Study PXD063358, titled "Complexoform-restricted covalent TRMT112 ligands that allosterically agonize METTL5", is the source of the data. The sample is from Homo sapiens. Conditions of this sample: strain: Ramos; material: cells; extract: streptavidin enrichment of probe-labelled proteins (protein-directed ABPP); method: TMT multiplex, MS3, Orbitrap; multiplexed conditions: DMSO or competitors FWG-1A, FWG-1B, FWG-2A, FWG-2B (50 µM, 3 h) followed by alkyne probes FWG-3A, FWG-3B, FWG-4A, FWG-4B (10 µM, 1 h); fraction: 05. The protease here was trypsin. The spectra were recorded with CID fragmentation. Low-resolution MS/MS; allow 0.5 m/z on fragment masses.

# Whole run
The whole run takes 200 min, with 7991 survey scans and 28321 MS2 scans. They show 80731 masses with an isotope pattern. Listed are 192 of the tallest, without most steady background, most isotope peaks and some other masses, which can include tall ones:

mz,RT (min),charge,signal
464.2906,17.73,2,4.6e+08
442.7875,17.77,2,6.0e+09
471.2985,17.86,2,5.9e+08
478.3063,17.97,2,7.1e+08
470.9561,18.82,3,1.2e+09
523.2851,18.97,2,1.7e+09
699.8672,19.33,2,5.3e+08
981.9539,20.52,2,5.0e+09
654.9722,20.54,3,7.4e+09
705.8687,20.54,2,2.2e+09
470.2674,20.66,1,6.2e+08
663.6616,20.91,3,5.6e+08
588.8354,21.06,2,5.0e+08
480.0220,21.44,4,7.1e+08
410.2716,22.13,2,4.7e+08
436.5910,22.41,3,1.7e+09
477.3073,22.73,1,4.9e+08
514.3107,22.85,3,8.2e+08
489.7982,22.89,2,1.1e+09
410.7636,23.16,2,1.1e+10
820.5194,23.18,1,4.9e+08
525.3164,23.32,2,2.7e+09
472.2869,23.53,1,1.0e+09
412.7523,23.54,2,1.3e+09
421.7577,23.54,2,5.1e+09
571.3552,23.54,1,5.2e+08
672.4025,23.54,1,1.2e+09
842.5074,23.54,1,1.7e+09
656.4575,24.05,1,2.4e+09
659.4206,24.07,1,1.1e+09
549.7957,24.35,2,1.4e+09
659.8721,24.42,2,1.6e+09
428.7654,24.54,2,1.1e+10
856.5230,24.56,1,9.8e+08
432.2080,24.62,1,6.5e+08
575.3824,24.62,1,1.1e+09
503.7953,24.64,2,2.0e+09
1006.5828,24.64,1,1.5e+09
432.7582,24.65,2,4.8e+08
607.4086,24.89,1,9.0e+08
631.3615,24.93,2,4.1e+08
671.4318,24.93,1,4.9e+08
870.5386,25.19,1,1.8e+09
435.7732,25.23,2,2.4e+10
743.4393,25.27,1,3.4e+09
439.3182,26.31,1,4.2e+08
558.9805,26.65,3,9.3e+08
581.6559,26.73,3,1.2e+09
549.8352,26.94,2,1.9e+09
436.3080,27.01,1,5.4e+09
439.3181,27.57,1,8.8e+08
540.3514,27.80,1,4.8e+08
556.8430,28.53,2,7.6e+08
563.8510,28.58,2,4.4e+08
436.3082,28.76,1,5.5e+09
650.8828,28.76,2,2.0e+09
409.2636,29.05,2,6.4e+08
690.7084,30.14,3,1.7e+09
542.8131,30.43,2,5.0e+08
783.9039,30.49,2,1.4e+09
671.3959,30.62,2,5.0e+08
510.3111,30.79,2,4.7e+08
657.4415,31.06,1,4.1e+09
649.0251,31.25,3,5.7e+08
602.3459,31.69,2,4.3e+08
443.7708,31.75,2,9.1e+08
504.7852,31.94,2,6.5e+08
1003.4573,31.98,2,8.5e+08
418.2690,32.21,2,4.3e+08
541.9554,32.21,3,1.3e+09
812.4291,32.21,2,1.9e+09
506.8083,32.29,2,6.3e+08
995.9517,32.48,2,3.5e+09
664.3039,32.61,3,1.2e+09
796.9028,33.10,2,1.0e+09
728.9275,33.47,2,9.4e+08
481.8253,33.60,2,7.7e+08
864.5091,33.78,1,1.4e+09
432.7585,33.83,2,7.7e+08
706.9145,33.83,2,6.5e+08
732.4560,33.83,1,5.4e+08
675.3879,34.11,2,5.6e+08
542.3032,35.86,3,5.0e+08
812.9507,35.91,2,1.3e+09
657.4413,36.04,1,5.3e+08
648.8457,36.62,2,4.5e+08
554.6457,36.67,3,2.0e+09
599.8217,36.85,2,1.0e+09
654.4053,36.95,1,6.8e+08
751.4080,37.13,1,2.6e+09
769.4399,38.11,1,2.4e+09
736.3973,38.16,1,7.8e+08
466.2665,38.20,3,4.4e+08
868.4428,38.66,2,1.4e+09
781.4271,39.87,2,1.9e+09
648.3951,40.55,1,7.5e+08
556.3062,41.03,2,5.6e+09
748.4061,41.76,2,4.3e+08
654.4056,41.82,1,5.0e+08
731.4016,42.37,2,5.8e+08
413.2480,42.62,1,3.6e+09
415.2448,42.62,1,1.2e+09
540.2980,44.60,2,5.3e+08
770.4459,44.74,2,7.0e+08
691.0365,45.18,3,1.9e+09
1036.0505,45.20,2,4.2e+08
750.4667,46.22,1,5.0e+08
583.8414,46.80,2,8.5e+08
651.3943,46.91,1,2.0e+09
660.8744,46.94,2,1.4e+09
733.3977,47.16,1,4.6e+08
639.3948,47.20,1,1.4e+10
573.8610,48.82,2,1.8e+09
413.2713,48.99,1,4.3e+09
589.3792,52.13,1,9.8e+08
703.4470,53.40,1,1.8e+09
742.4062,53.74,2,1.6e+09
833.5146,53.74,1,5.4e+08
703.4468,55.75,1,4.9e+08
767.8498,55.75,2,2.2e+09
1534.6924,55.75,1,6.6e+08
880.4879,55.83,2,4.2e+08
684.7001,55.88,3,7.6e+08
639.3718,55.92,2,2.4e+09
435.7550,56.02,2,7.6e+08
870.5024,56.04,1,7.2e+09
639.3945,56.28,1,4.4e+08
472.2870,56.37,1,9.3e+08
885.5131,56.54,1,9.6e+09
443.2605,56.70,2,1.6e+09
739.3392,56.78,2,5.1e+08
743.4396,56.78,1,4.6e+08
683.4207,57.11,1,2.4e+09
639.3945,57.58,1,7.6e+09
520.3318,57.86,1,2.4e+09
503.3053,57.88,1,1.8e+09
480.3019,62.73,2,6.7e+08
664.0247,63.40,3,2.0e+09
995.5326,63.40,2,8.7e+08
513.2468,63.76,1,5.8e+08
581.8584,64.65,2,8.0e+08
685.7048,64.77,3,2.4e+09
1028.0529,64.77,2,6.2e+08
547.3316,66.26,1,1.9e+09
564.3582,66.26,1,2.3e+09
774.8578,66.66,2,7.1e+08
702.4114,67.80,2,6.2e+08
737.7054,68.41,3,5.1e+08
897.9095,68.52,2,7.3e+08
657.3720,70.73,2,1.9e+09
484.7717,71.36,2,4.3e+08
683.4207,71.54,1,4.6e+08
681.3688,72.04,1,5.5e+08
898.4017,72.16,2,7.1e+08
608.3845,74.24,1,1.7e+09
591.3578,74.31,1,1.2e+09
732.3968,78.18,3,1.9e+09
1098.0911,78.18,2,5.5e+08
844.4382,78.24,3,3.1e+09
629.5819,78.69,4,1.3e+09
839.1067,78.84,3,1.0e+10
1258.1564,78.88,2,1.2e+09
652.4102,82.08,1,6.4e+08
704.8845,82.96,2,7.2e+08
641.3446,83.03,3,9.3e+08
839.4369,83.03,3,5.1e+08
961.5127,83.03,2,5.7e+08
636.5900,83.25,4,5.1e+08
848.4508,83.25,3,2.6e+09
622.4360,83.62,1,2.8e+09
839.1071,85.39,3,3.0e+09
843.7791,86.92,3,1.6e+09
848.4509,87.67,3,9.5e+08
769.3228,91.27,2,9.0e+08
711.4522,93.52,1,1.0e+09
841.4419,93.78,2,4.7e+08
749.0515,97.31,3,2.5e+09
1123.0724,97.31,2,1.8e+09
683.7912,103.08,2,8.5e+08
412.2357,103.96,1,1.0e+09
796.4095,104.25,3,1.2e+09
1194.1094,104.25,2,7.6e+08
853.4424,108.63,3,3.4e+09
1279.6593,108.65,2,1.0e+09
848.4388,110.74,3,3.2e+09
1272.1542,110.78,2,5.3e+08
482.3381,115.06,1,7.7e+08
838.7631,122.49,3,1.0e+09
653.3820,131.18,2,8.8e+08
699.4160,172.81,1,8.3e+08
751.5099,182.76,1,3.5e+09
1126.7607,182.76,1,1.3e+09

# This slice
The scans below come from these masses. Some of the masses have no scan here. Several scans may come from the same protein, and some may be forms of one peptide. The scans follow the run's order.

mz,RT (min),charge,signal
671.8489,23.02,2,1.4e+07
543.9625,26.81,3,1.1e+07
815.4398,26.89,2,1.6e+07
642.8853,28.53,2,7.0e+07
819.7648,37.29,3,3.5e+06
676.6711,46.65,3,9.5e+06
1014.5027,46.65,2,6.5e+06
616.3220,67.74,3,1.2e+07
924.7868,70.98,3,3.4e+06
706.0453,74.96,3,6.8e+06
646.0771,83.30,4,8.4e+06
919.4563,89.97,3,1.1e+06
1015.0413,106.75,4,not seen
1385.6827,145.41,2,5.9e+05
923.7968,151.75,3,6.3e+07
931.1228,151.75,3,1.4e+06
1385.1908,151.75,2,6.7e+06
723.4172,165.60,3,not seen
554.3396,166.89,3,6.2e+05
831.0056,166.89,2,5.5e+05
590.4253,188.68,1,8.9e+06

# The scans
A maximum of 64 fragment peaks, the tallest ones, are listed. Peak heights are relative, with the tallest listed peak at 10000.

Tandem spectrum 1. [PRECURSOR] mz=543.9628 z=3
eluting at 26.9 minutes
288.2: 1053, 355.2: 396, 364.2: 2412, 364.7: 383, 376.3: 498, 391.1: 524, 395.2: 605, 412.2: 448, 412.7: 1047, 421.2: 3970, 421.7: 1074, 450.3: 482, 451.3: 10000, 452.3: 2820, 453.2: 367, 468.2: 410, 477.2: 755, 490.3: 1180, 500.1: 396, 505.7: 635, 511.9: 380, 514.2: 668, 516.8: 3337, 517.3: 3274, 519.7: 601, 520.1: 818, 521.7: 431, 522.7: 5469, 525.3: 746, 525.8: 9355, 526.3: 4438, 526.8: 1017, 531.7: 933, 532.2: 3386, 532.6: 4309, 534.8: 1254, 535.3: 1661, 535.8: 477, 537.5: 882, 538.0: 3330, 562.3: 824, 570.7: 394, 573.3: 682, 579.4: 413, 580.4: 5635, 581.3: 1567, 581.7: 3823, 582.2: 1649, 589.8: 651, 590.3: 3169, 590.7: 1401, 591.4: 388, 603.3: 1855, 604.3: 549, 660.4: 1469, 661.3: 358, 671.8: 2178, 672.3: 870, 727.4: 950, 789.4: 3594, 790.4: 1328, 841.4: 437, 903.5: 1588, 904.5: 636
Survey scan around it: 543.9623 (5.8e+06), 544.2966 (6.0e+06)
Interpreted peaks:
  451.3 y1
  580.4 y2
  727.4 y3
  364.2 y3^2+
  841.4 y4
  421.2 y4^2+
  514.2 y6^2+
  570.7 y7^2+
  376.3 b1
  490.3 b2
  603.3 b3
  660.4 b4
  789.4 b5
  395.2 b5^2+
  903.5 b6
  525.8 b7^2+
  590.3 b8^2+
  516.8 b7-H2O^2+
  538.0 p-H2O^3+
  581.3 y2 M+1
  604.3 b3 M+1
  661.3 b4 M+1
  790.4 b5 M+1
  904.5 b6 M+1
Likeliest peptide: [TMTpro]-ANLGENM[Oxidation]EK[TMTpro] [0.99]
From: Cytoskeleton-associated protein 2 (CKAP2, Q8WWK9)

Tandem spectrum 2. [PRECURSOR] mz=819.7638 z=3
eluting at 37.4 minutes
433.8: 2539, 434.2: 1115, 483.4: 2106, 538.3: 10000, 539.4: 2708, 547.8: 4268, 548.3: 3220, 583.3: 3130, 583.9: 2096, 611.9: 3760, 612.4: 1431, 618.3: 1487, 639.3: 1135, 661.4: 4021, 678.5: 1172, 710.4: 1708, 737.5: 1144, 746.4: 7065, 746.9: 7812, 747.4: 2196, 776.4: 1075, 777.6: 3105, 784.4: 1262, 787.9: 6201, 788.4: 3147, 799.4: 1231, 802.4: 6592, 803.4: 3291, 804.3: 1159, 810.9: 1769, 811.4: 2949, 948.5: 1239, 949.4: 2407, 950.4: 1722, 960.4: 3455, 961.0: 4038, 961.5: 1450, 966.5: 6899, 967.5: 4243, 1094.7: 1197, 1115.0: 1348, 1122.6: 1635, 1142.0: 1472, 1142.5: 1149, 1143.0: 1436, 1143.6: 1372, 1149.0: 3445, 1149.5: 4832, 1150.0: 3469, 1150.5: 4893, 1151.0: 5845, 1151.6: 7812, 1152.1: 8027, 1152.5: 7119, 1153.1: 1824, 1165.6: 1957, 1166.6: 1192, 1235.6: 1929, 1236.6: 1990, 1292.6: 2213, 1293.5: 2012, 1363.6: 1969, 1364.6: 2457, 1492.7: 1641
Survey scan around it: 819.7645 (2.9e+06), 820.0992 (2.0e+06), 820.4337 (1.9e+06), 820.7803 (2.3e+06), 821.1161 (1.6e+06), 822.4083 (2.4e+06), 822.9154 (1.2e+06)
Interpreted peaks:
  538.3 y4
  710.4 y6
  966.5 y8
  1235.6 y11
  618.3 y11^2+
  1292.6 y12
  1363.6 y13
  1492.7 y14
  737.5 b1
  433.8 b2^2+
  483.4 b3^2+
  1094.7 b4
  547.8 b4^2+
  1165.6 b5
  583.3 b5^2+
  611.9 b6^2+
  746.4 b9^2+
  810.9 b10^2+
  961.0 b13^2+
  1142.0 b16^2+
  949.4 y8-NH3
  948.5 y8-H2O or b3-NH3
  539.4 y4 M+1
  950.4 y8-NH3 M+1
  967.5 y8 M+1
  1166.6 b5 M+1
  1293.5 y12 M+1
Likeliest peptide: [TMTpro]-K[TMTpro]EVEAGPGDQQGDSYLR [0.99]
From: WD repeat-containing protein 62 (WDR62, O43379)

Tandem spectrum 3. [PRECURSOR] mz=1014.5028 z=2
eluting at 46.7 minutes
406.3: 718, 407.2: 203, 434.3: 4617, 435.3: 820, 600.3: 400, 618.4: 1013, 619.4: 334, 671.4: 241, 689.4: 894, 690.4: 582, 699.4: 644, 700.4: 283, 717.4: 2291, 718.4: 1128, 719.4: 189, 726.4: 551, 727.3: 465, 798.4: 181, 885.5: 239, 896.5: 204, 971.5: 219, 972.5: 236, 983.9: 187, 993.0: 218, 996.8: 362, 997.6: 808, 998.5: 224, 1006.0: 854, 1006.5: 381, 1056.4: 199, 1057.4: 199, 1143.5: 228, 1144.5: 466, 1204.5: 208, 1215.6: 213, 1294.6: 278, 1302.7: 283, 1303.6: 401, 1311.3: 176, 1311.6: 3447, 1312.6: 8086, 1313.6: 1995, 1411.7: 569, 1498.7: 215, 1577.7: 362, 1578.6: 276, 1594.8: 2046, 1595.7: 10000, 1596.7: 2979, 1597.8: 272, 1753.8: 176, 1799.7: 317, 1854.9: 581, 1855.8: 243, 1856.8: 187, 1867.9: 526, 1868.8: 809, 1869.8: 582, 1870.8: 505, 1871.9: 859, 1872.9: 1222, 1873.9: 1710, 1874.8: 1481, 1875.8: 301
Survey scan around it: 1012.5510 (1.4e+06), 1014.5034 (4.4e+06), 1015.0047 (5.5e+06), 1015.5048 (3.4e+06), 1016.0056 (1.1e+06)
Interpreted peaks:
  726.4 y6
  896.5 y8
  1143.5 y10
  1311.6 y12
  1594.8 y15
  434.3 b1
  618.4 b3
  717.4 b4
  885.5 b6
  972.5 b7
  1302.7 b10
  1294.6 y12-NH3
  1577.7 y15-NH3
  600.3 b3-H2O
  699.4 b4-H2O
  406.3 a1
  689.4 a4
  435.3 b1 M+1
  619.4 b3 M+1
  700.4 b4-H2O M+1
  718.4 b4 M+1
  1578.6 y15-NH3 M+1
Likeliest peptide: [TMTpro]-EPSVPASC[Carbamidomethyl]AVSATYER [0.90]
From: La-related protein 4B (LARP4B, Q92615)

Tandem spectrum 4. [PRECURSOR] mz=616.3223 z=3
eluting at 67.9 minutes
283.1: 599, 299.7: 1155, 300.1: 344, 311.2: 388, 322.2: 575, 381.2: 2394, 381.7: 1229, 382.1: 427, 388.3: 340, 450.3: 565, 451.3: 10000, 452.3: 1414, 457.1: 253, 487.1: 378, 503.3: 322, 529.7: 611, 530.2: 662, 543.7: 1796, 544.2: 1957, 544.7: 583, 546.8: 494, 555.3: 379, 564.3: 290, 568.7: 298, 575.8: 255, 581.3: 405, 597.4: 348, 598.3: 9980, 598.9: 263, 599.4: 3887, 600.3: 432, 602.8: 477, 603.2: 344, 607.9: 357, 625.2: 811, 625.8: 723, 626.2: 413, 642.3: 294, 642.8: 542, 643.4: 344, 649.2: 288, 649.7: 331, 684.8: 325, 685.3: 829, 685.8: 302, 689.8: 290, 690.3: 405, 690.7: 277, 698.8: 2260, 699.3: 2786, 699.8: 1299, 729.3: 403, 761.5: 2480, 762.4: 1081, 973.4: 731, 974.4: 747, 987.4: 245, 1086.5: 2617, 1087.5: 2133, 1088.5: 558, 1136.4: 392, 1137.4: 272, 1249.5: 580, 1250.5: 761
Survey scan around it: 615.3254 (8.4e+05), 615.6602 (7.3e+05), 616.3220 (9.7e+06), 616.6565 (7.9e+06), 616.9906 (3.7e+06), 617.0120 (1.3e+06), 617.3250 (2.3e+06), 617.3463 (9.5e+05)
Interpreted peaks:
  451.3 y1
  598.3 y2
  299.7 y2^2+
  761.5 y3
  381.2 y3^2+
  729.3 b6
  973.4 b8
  1086.5 b9
  544.2 b9^2+
  1249.5 b10
  625.2 b10^2+
  699.3 b11^2+
  452.3 y1 M+1
  762.4 y3 M+1
  1087.5 b9 M+1
Likeliest peptide: TYHEVVDEIYFK[TMTpro] [0.65]
From: Pre-mRNA-splicing factor 38B (PRPF38B, Q5VTL8), if the peptide is right

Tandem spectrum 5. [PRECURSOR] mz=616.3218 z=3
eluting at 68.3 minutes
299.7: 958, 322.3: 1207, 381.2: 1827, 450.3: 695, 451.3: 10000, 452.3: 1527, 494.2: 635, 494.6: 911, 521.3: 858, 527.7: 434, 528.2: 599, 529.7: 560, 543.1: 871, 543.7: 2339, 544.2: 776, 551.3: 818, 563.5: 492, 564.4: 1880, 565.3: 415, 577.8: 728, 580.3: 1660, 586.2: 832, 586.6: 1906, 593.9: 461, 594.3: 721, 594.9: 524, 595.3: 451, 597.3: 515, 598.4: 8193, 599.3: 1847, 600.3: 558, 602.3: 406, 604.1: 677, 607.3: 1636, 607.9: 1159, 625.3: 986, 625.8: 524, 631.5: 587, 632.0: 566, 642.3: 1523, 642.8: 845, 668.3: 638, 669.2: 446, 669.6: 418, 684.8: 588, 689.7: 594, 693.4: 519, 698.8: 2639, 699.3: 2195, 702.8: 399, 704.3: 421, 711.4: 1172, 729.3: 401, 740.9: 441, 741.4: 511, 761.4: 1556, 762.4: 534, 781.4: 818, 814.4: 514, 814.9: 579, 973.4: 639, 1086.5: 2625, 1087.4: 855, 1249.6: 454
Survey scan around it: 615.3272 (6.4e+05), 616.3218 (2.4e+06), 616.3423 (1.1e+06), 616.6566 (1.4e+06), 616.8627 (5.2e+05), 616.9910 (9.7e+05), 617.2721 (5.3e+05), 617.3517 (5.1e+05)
Interpreted peaks:
  451.3 y1
  598.4 y2
  299.7 y2^2+
  761.4 y3
  381.2 y3^2+
  729.3 b6
  973.4 b8
  1086.5 b9
  543.7 b9^2+
  1249.6 b10
  625.3 b10^2+
  698.8 b11^2+
  580.3 y2-H2O
  711.4 b6-H2O
  452.3 y1 M+1
  599.3 y2 M+1
  762.4 y3 M+1
  1087.4 b9 M+1
Likeliest peptide: TYHEVVDEIYFK[TMTpro] [0.75]
From: Pre-mRNA-splicing factor 38B (PRPF38B, Q5VTL8), if the peptide is right

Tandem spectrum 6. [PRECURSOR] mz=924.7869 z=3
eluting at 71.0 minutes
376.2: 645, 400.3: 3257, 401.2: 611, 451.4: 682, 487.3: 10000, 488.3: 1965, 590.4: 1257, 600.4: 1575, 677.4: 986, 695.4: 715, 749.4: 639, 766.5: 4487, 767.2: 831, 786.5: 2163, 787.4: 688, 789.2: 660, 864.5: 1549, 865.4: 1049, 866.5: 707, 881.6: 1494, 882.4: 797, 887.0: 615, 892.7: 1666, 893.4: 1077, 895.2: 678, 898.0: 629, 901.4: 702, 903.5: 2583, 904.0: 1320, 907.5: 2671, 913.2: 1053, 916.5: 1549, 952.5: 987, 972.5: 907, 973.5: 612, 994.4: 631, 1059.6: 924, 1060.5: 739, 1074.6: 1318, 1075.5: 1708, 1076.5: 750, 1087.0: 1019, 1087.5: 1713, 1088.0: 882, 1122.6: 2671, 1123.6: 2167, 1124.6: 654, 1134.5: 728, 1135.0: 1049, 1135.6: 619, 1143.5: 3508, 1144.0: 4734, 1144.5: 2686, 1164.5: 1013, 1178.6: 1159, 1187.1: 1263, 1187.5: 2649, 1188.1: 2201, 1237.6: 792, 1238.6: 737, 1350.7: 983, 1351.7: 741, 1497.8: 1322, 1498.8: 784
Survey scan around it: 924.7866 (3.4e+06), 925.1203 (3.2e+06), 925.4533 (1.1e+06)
Interpreted peaks:
  400.3 y3
  487.3 y4
  600.4 y5
  786.5 y7
  972.5 y9
  1059.6 y10
  376.2 b1
  590.4 b3
  677.4 b4
  952.5 b7
  1122.6 b9
  1237.6 b10
  1350.7 b11
  1497.8 b12
  749.4 b12^2+
  1087.5 b19^2+
  1144.0 b20^2+
  1187.5 b21^2+
  1134.5 b20-H2O^2+
  401.2 y3 M+1
  488.3 y4 M+1
  787.4 y7 M+1
  973.5 y9 M+1
  1060.5 y10 M+1
  1123.6 b9 M+1
  1238.6 b10 M+1
  1351.7 b11 M+1
  1498.8 b12 M+1
Likeliest peptide: [TMTpro]-ATLSSTSGLDLM[Oxidation]SESGEGEISPQR [0.99]
From: LIM domain only protein 7 (LMO7, Q8WWI1)

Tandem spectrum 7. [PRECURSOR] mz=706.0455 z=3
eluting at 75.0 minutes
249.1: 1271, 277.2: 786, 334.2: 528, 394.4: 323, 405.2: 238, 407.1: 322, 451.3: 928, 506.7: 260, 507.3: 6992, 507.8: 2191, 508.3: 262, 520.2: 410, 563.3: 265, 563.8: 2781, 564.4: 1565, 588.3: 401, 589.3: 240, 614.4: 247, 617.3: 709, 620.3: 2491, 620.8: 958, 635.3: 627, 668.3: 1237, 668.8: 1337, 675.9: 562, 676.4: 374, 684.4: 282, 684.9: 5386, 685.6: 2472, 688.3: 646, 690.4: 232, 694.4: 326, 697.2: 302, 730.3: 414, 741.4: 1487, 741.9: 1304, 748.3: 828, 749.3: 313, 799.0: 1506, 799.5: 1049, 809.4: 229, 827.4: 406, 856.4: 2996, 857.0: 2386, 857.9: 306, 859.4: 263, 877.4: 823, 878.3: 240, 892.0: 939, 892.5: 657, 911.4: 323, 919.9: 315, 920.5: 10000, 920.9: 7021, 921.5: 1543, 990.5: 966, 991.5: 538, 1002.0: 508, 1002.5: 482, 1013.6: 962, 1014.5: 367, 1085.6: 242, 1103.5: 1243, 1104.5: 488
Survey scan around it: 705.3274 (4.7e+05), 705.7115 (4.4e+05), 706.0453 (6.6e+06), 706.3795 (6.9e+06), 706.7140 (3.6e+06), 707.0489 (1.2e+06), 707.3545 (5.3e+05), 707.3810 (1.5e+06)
Interpreted peaks:
  451.3 y1
  588.3 y2
  1013.6 y6
  507.3 y6^2+
  563.8 y7^2+
  620.3 y8^2+
  684.9 y9^2+
  741.4 y10^2+
  799.0 y11^2+
  856.4 y12^2+
  892.0 y13^2+
  920.5 y14^2+
  1002.0 y15^2+
  277.2 b2
  334.2 b3
  405.2 b4
  520.2 b5
  635.3 b6
  748.3 b7
  877.4 b8
  990.5 b9
  1103.5 b10
  617.3 b6-H2O
  730.3 b7-H2O
  859.4 b8-H2O
  1085.6 b10-H2O
  249.1 a2
  749.3 b7 M+1
  878.3 b8 M+1
  991.5 b9 M+1
  1014.5 y6 M+1
  1104.5 b10 M+1
Likeliest peptide: IYGADDIELLPEAQHK[TMTpro] [0.99]
From: C-1-tetrahydrofolate synthase, cytoplasmic (MTHFD1, P11586)

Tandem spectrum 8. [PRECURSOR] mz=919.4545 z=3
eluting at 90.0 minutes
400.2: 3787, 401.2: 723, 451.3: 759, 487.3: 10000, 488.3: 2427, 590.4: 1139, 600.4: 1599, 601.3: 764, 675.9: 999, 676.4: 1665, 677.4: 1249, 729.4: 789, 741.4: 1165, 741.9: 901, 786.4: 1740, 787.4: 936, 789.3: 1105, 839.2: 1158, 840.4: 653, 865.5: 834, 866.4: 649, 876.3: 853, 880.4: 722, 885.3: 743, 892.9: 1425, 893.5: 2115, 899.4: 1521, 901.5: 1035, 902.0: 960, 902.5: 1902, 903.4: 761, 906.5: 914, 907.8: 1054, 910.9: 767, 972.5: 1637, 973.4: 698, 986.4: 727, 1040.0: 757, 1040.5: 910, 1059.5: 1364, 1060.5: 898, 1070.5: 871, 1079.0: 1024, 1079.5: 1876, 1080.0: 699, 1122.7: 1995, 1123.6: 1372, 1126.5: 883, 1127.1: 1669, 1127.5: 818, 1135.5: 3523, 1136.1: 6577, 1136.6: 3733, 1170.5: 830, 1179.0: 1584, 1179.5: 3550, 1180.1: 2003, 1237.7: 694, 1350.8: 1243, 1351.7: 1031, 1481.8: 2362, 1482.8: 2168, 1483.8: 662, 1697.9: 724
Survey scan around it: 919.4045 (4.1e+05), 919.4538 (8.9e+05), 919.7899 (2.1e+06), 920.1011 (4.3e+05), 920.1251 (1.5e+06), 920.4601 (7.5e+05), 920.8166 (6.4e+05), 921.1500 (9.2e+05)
Compared with scan 6, the neutral mass is about 16.00 Da lighter. Recurring here: scan 6's b10, b11, y3, y4, y5, y7, y9 and y10. Moved by the same mass, divided by the ion's charge: that scan's b12 to 1481.8, b12^2+ to 741.4, b19^2+ to 1079.5, b20^2+ to 1136.1, b21^2+ to 1179.5.
Interpreted peaks:
  400.2 y3
  487.3 y4
  600.4 y5
  729.4 y6
  786.4 y7
  972.5 y9
  1059.5 y10
  1040.5 y20^2+
  590.4 b3
  865.5 b6
  1122.7 b9
  1237.7 b10
  1350.8 b11
  675.9 b11^2+
  1481.8 b12
  741.4 b12^2+
  1697.9 b14
  892.9 b15^2+
  986.4 b17^2+
  1079.5 b19^2+
  1136.1 b20^2+
  1179.5 b21^2+
  1126.5 b20-H2O^2+
  401.2 y3 M+1
  488.3 y4 M+1
  601.3 y5 M+1
  787.4 y7 M+1
  973.4 y9 M+1
  1060.5 y10 M+1
  1123.6 b9 M+1
  1351.7 b11 M+1
  1482.8 b12 M+1
Likeliest peptide: [TMTpro]-ATLSSTSGLDLMSESGEGEISPQR [0.99]
From: LIM domain only protein 7 (LMO7, Q8WWI1)

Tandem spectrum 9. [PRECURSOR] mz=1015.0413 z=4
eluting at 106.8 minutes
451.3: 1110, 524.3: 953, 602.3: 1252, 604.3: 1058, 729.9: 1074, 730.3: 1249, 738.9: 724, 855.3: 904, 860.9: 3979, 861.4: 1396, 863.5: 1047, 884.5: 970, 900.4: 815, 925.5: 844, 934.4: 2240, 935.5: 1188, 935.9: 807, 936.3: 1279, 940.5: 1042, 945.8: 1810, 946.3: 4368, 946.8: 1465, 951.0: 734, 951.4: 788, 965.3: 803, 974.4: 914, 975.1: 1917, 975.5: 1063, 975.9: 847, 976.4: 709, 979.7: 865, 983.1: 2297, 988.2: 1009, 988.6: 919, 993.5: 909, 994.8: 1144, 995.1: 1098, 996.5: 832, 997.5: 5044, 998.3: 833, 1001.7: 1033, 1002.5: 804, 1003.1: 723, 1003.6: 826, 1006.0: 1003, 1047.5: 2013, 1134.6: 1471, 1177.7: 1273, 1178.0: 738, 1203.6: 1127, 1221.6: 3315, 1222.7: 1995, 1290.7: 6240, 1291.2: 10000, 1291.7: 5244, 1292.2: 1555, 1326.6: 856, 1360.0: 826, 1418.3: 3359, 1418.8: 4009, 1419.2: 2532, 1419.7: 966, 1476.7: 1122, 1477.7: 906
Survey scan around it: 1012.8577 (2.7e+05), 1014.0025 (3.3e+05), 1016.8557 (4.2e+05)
Interpreted peaks:
  451.3 y1
  951.4 y11^2+
  1001.7 y12^2+
  1177.7 y16^2+
  1291.2 y18^2+
  860.9 y18^3+
  1326.6 y19^2+
  1418.3 y21^2+
  946.3 y21^3+
  975.1 y22^3+
  604.3 b3
  863.5 b6
  934.4 b7
  1047.5 b8
  1134.6 b9
  1221.6 b10
  1476.7 b13
  738.9 b13^2+
  900.4 b16^2+
  730.3 b5-H2O
  1203.6 b10-H2O
  935.5 b7 M+1
  1222.7 b10 M+1
  1477.7 b13 M+1
Likeliest peptide: [TMTpro]-EGLSGDALSSPSAPEPVVGTPDDK[TMTpro]LDADYIK[TMTpro] via the M+1 peak [0.90]
From: SEC14-like protein 1 (SEC14L1, Q92503)

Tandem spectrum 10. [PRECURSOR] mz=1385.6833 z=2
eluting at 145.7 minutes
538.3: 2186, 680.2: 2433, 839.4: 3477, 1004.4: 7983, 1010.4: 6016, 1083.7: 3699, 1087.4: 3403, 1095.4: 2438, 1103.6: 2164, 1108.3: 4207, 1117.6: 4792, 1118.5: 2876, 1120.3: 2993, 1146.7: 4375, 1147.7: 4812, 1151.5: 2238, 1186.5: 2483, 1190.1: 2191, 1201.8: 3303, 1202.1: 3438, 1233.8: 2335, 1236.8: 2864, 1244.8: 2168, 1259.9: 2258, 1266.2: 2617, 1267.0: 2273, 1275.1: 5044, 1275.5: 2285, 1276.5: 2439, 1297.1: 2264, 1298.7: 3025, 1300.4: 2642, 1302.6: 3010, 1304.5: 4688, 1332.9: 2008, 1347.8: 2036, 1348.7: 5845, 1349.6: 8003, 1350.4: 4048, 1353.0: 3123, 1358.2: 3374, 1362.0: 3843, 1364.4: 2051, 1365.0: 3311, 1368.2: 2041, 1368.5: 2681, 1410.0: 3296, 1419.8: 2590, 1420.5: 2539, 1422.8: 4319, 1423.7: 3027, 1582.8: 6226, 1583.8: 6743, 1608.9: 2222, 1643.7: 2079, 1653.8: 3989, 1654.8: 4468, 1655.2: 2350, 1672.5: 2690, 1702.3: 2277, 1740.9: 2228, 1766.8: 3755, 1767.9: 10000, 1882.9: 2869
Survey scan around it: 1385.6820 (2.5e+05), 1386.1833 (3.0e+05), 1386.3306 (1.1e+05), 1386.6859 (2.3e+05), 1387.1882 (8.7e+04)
Interpreted peaks:
  538.3 y5
  1004.4 y9
  1117.6 y10
  1422.8 y13
  1146.7 b7
  1233.8 b8
  1348.7 b9
  1419.8 b10
  1582.8 b11
  1653.8 b12
  1766.8 b13
  1118.5 y10 M+1
  1423.7 y13 M+1
  1583.8 b11 M+1
  1654.8 b12 M+1
Likeliest peptide: [TMTpro]-LLLEEEDSDAYALN[Deamidated]HTLSVEGF [0.60]
From: POU domain class 2-associating factor 1 (POU2AF1, Q16633), if the peptide is right

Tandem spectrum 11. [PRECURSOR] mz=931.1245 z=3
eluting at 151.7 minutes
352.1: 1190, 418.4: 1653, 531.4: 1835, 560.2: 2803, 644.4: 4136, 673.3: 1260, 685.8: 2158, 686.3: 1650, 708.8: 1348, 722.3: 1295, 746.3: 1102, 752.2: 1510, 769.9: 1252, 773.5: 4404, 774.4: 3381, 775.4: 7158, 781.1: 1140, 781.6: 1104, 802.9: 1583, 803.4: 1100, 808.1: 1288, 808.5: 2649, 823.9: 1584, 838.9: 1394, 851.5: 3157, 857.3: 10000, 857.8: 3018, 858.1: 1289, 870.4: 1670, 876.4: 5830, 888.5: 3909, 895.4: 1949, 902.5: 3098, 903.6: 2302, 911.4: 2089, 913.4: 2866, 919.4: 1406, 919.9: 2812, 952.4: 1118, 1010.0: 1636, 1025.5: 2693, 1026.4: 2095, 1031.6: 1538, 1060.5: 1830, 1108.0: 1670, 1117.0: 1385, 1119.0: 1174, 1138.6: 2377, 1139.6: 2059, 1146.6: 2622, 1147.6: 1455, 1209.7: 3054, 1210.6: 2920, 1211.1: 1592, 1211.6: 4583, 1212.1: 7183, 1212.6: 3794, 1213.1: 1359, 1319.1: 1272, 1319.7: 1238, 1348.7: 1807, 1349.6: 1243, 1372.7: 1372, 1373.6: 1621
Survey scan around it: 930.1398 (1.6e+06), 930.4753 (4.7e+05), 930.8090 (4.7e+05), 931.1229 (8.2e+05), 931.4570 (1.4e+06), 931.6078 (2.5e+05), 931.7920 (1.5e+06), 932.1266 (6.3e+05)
Interpreted peaks:
  560.2 y5
  673.3 y6
  774.4 y7
  911.4 y8
  1025.5 y9
  1138.6 y10
  1372.7 y12
  722.3 y13^2+
  823.9 y15^2+
  418.4 b1
  531.4 b2
  644.4 b3
  773.5 b4
  902.5 b5
  1031.6 b6
  1146.6 b7
  1348.7 b9
  1060.5 b16^2+
  1117.0 b17^2+
  1010.0 y18^2+ or b15^2+
  1209.7 b19^2+ or y11
  903.6 b5 M+1
  1026.4 y9 M+1
  1139.6 y10 M+1
  1147.6 b7 M+1
  1349.6 b9 M+1
Likeliest peptide: [TMTpro]-LLLEEEDSDAYALNHTLSVEGF, carrying a sodium ion in place of a proton (+21.982 Da) at an undetermined site [0.90]
From: POU domain class 2-associating factor 1 (POU2AF1, Q16633)

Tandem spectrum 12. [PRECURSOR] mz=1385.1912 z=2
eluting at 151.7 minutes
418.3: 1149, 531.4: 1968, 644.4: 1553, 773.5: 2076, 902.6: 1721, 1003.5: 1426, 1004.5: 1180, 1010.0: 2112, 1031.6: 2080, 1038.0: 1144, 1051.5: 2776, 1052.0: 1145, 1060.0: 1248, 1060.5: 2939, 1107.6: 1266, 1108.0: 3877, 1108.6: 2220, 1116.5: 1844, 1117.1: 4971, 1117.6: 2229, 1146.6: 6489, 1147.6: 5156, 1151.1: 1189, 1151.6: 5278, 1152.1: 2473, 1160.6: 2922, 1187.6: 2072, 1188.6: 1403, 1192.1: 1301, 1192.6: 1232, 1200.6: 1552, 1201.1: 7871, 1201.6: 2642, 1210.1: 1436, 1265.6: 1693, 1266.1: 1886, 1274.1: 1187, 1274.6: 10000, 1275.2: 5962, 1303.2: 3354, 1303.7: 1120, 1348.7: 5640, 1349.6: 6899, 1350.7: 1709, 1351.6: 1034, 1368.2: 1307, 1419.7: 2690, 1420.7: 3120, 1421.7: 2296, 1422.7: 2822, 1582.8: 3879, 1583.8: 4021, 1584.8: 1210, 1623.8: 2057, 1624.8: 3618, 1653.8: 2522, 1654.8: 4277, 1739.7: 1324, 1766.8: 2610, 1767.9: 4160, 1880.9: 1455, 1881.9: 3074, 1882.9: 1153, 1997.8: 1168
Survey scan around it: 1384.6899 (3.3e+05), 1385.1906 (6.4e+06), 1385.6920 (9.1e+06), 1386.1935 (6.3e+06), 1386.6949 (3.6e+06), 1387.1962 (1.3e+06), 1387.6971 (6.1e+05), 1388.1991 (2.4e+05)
Against scan 11, the neutral mass is about 21.98 Da lighter. The peaks in common include scan 11's b3, b4, b5, b6, b7, b9, b16^2+ and b17^2+. Moved by the same mass: scan 11's y9 to 1003.5, y10 to 1116.5, y12 to 1350.7.
Interpreted peaks:
  1003.5 y9
  1116.5 y10
  1187.6 y11
  1350.7 y12
  1421.7 y13
  1623.8 y15
  418.3 b1
  531.4 b2
  644.4 b3
  773.5 b4
  902.6 b5
  1031.6 b6
  1146.6 b7
  1348.7 b9
  1419.7 b10
  1582.8 b11
  1653.8 b12
  1766.8 b13
  1880.9 b14
  1060.0 b16^2+
  1117.1 b17^2+
  1274.6 b20^2+
  1147.6 b7 M+1
  1188.6 y11 M+1
  1351.6 y12 M+1
  1583.8 b11 M+1
Likeliest peptide: [TMTpro]-LLLEEEDSDAYALNHTLSVEGF [0.99]
From: POU domain class 2-associating factor 1 (POU2AF1, Q16633)

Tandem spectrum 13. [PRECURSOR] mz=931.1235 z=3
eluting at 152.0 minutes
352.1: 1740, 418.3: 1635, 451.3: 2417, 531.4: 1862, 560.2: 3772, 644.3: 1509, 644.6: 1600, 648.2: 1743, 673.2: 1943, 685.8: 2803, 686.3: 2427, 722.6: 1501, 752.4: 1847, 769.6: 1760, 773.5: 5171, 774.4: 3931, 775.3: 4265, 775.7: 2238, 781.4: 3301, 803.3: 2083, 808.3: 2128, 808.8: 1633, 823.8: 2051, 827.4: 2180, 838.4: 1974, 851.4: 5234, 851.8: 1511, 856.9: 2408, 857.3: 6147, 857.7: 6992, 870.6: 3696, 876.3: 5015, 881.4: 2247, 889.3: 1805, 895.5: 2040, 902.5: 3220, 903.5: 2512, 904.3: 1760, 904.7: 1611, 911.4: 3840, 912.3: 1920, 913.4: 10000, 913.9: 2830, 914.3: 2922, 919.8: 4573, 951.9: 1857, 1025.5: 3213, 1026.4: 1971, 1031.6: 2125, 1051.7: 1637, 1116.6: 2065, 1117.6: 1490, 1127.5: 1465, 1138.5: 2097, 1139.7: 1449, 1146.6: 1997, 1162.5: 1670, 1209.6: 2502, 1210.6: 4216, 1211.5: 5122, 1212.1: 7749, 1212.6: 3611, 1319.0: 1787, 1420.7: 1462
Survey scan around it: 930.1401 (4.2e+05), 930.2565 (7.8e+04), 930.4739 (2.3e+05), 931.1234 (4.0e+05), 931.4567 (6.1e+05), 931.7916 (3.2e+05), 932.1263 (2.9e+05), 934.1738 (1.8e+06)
Interpreted peaks: no ion series assigned
Likeliest peptide: none found

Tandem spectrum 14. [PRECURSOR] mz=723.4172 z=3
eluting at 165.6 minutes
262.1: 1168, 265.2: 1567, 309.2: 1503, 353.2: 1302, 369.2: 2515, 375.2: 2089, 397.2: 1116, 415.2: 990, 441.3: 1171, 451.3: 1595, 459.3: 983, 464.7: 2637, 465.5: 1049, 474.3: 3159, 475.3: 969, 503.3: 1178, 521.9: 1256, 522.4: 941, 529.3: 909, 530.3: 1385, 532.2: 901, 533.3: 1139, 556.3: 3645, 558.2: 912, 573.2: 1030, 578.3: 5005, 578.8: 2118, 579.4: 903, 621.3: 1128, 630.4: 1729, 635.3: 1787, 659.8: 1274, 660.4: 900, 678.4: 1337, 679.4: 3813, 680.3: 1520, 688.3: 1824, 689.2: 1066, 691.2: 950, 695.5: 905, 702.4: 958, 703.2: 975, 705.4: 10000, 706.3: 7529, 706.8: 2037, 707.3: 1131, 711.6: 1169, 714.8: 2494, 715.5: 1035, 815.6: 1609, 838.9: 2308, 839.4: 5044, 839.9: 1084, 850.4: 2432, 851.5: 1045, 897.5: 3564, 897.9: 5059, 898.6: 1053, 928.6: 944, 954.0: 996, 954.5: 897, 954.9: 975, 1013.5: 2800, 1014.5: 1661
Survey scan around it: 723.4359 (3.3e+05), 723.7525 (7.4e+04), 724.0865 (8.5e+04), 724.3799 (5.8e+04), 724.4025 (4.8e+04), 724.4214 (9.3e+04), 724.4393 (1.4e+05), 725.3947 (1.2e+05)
Interpreted peaks:
  262.1 y2
  375.2 y3
  474.3 y4
  850.4 y8
  1013.5 y9
  702.4 b4
  815.6 b5
  928.6 b6
  578.3 b8^2+
  659.8 b9^2+
  897.9 b14^2+
  954.0 b15^2+
  679.4 b10-H2O^2+
  851.5 y8 M+1
  1014.5 y9 M+1
Likeliest peptide: [TMTpro]-VANILINLYGM[Oxidation]TAVLSR [0.90]
From: Complex I assembly factor ACAD9, mitochondrial (ACAD9, Q9H845)

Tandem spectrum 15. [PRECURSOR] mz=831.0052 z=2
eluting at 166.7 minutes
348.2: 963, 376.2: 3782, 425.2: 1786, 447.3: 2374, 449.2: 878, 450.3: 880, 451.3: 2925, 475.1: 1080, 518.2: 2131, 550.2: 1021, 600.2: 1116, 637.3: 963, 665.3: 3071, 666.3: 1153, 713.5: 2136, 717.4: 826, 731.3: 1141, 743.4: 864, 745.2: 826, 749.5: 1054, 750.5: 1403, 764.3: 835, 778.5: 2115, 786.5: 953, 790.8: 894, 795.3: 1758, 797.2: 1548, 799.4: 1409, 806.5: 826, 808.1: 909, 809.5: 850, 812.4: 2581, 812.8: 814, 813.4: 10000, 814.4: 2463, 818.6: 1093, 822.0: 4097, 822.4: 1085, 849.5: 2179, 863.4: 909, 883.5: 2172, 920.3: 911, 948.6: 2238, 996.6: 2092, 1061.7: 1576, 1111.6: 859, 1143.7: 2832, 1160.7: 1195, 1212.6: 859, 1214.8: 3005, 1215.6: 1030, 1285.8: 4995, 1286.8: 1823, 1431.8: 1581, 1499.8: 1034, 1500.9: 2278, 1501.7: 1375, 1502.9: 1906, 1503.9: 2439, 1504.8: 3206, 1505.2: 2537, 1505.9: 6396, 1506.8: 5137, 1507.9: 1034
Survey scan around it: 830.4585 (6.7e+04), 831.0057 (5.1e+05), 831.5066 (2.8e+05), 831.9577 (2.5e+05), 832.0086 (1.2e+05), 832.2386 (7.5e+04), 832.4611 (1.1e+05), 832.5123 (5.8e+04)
Interpreted peaks:
  600.2 y6
  713.5 y7
  812.4 y8
  883.5 y9
  996.6 y10
  1143.7 y11
  1214.8 y12
  1285.8 y13
  376.2 b1
  447.3 b2
  518.2 b3
  665.3 b4
  778.5 b5
  849.5 b6
  948.6 b7
  1061.7 b8
  1160.7 b9
  348.2 a1
  750.5 a5
  822.0 p-H2O^2+
  666.3 b4 M+1
  1286.8 y13 M+1
Likeliest peptide: [TMTpro]-AAAFLAVLVASAPR [0.99]
From: Beta-1,3-galactosyltransferase 6 (B3GALT6, Q96L58)

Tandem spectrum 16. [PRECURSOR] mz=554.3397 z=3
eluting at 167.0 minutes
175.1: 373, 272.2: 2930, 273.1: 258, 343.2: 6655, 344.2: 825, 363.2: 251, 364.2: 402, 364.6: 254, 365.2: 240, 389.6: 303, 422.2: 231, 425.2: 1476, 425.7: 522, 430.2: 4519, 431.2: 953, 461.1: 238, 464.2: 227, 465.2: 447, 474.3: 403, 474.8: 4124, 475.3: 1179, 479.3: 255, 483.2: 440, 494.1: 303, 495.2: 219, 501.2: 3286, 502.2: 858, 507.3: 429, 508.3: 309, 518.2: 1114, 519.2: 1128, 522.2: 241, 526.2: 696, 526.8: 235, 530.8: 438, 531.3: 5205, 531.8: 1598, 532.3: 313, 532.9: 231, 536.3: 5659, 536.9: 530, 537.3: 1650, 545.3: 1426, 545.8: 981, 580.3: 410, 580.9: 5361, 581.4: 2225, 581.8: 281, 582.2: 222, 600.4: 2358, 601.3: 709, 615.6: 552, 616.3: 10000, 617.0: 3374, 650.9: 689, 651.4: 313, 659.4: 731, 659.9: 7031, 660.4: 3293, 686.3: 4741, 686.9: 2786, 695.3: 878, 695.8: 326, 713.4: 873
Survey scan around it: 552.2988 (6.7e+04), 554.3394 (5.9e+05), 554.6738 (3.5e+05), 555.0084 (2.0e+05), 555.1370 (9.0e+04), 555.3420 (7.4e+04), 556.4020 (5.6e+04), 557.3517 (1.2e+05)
The same neutral mass as scan 15, at another charge and at about the same time. The peaks in common include that scan's b3, y6 and y7.
Interpreted peaks:
  175.1 y1
  272.2 y2
  343.2 y3
  430.2 y4
  501.2 y5
  600.4 y6
  713.4 y7
  518.2 b3
  425.2 b6^2+
  474.8 b7^2+
  531.3 b8^2+
  580.9 b9^2+
  616.3 b10^2+
  659.9 b11^2+
  483.2 y5-H2O
  695.3 b12^2+ or y7-H2O
  431.2 y4 M+1
  502.2 y5 M+1
  601.3 y6 M+1
Likeliest peptide: [TMTpro]-AAAFLAVLVASAPR [0.99]
From: Beta-1,3-galactosyltransferase 6 (B3GALT6, Q96L58)

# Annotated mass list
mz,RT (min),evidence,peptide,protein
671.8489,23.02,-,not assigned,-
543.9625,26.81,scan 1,[TMTpro]-ANLGENM[Oxidation]EK[TMTpro],CKAP2
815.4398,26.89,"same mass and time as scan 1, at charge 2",[TMTpro]-ANLGENM[Oxidation]EK[TMTpro],CKAP2
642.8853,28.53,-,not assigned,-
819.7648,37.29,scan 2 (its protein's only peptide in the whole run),[TMTpro]-K[TMTpro]EVEAGPGDQQGDSYLR,WDR62 (rests on one peptide)
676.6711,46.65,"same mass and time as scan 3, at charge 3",[TMTpro]-EPSVPASC[Carbamidomethyl]AVSATYER,LARP4B
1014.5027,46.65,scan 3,[TMTpro]-EPSVPASC[Carbamidomethyl]AVSATYER,LARP4B
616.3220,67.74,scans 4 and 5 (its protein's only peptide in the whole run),TYHEVVDEIYFK[TMTpro] (uncertain),"PRPF38B, if the peptide is right (rests on one peptide)"
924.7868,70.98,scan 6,[TMTpro]-ATLSSTSGLDLM[Oxidation]SESGEGEISPQR,LMO7
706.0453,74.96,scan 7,IYGADDIELLPEAQHK[TMTpro],MTHFD1
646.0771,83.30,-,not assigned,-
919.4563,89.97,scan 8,[TMTpro]-ATLSSTSGLDLMSESGEGEISPQR,LMO7
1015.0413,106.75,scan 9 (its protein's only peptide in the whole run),[TMTpro]-EGLSGDALSSPSAPEPVVGTPDDK[TMTpro]LDADYIK[TMTpro] via the M+1 peak,SEC14L1 (rests on one peptide)
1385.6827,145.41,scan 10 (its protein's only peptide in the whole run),[TMTpro]-LLLEEEDSDAYALN[Deamidated]HTLSVEGF (uncertain),"POU2AF1, if the peptide is right (rests on one peptide)"
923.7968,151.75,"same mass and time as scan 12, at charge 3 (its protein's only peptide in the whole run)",[TMTpro]-LLLEEEDSDAYALNHTLSVEGF,POU2AF1 (rests on one peptide)
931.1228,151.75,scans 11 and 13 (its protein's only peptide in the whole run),[TMTpro]-LLLEEEDSDAYALNHTLSVEGF with a sodium ion in place of a proton (+21.982 Da); the site is not settled,POU2AF1 (rests on one peptide)
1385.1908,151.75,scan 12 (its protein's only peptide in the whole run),[TMTpro]-LLLEEEDSDAYALNHTLSVEGF,POU2AF1 (rests on one peptide)
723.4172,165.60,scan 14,[TMTpro]-VANILINLYGM[Oxidation]TAVLSR,ACAD9
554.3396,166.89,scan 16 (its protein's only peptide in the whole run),[TMTpro]-AAAFLAVLVASAPR,B3GALT6 (rests on one peptide)
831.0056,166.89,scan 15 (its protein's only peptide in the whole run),[TMTpro]-AAAFLAVLVASAPR,B3GALT6 (rests on one peptide)
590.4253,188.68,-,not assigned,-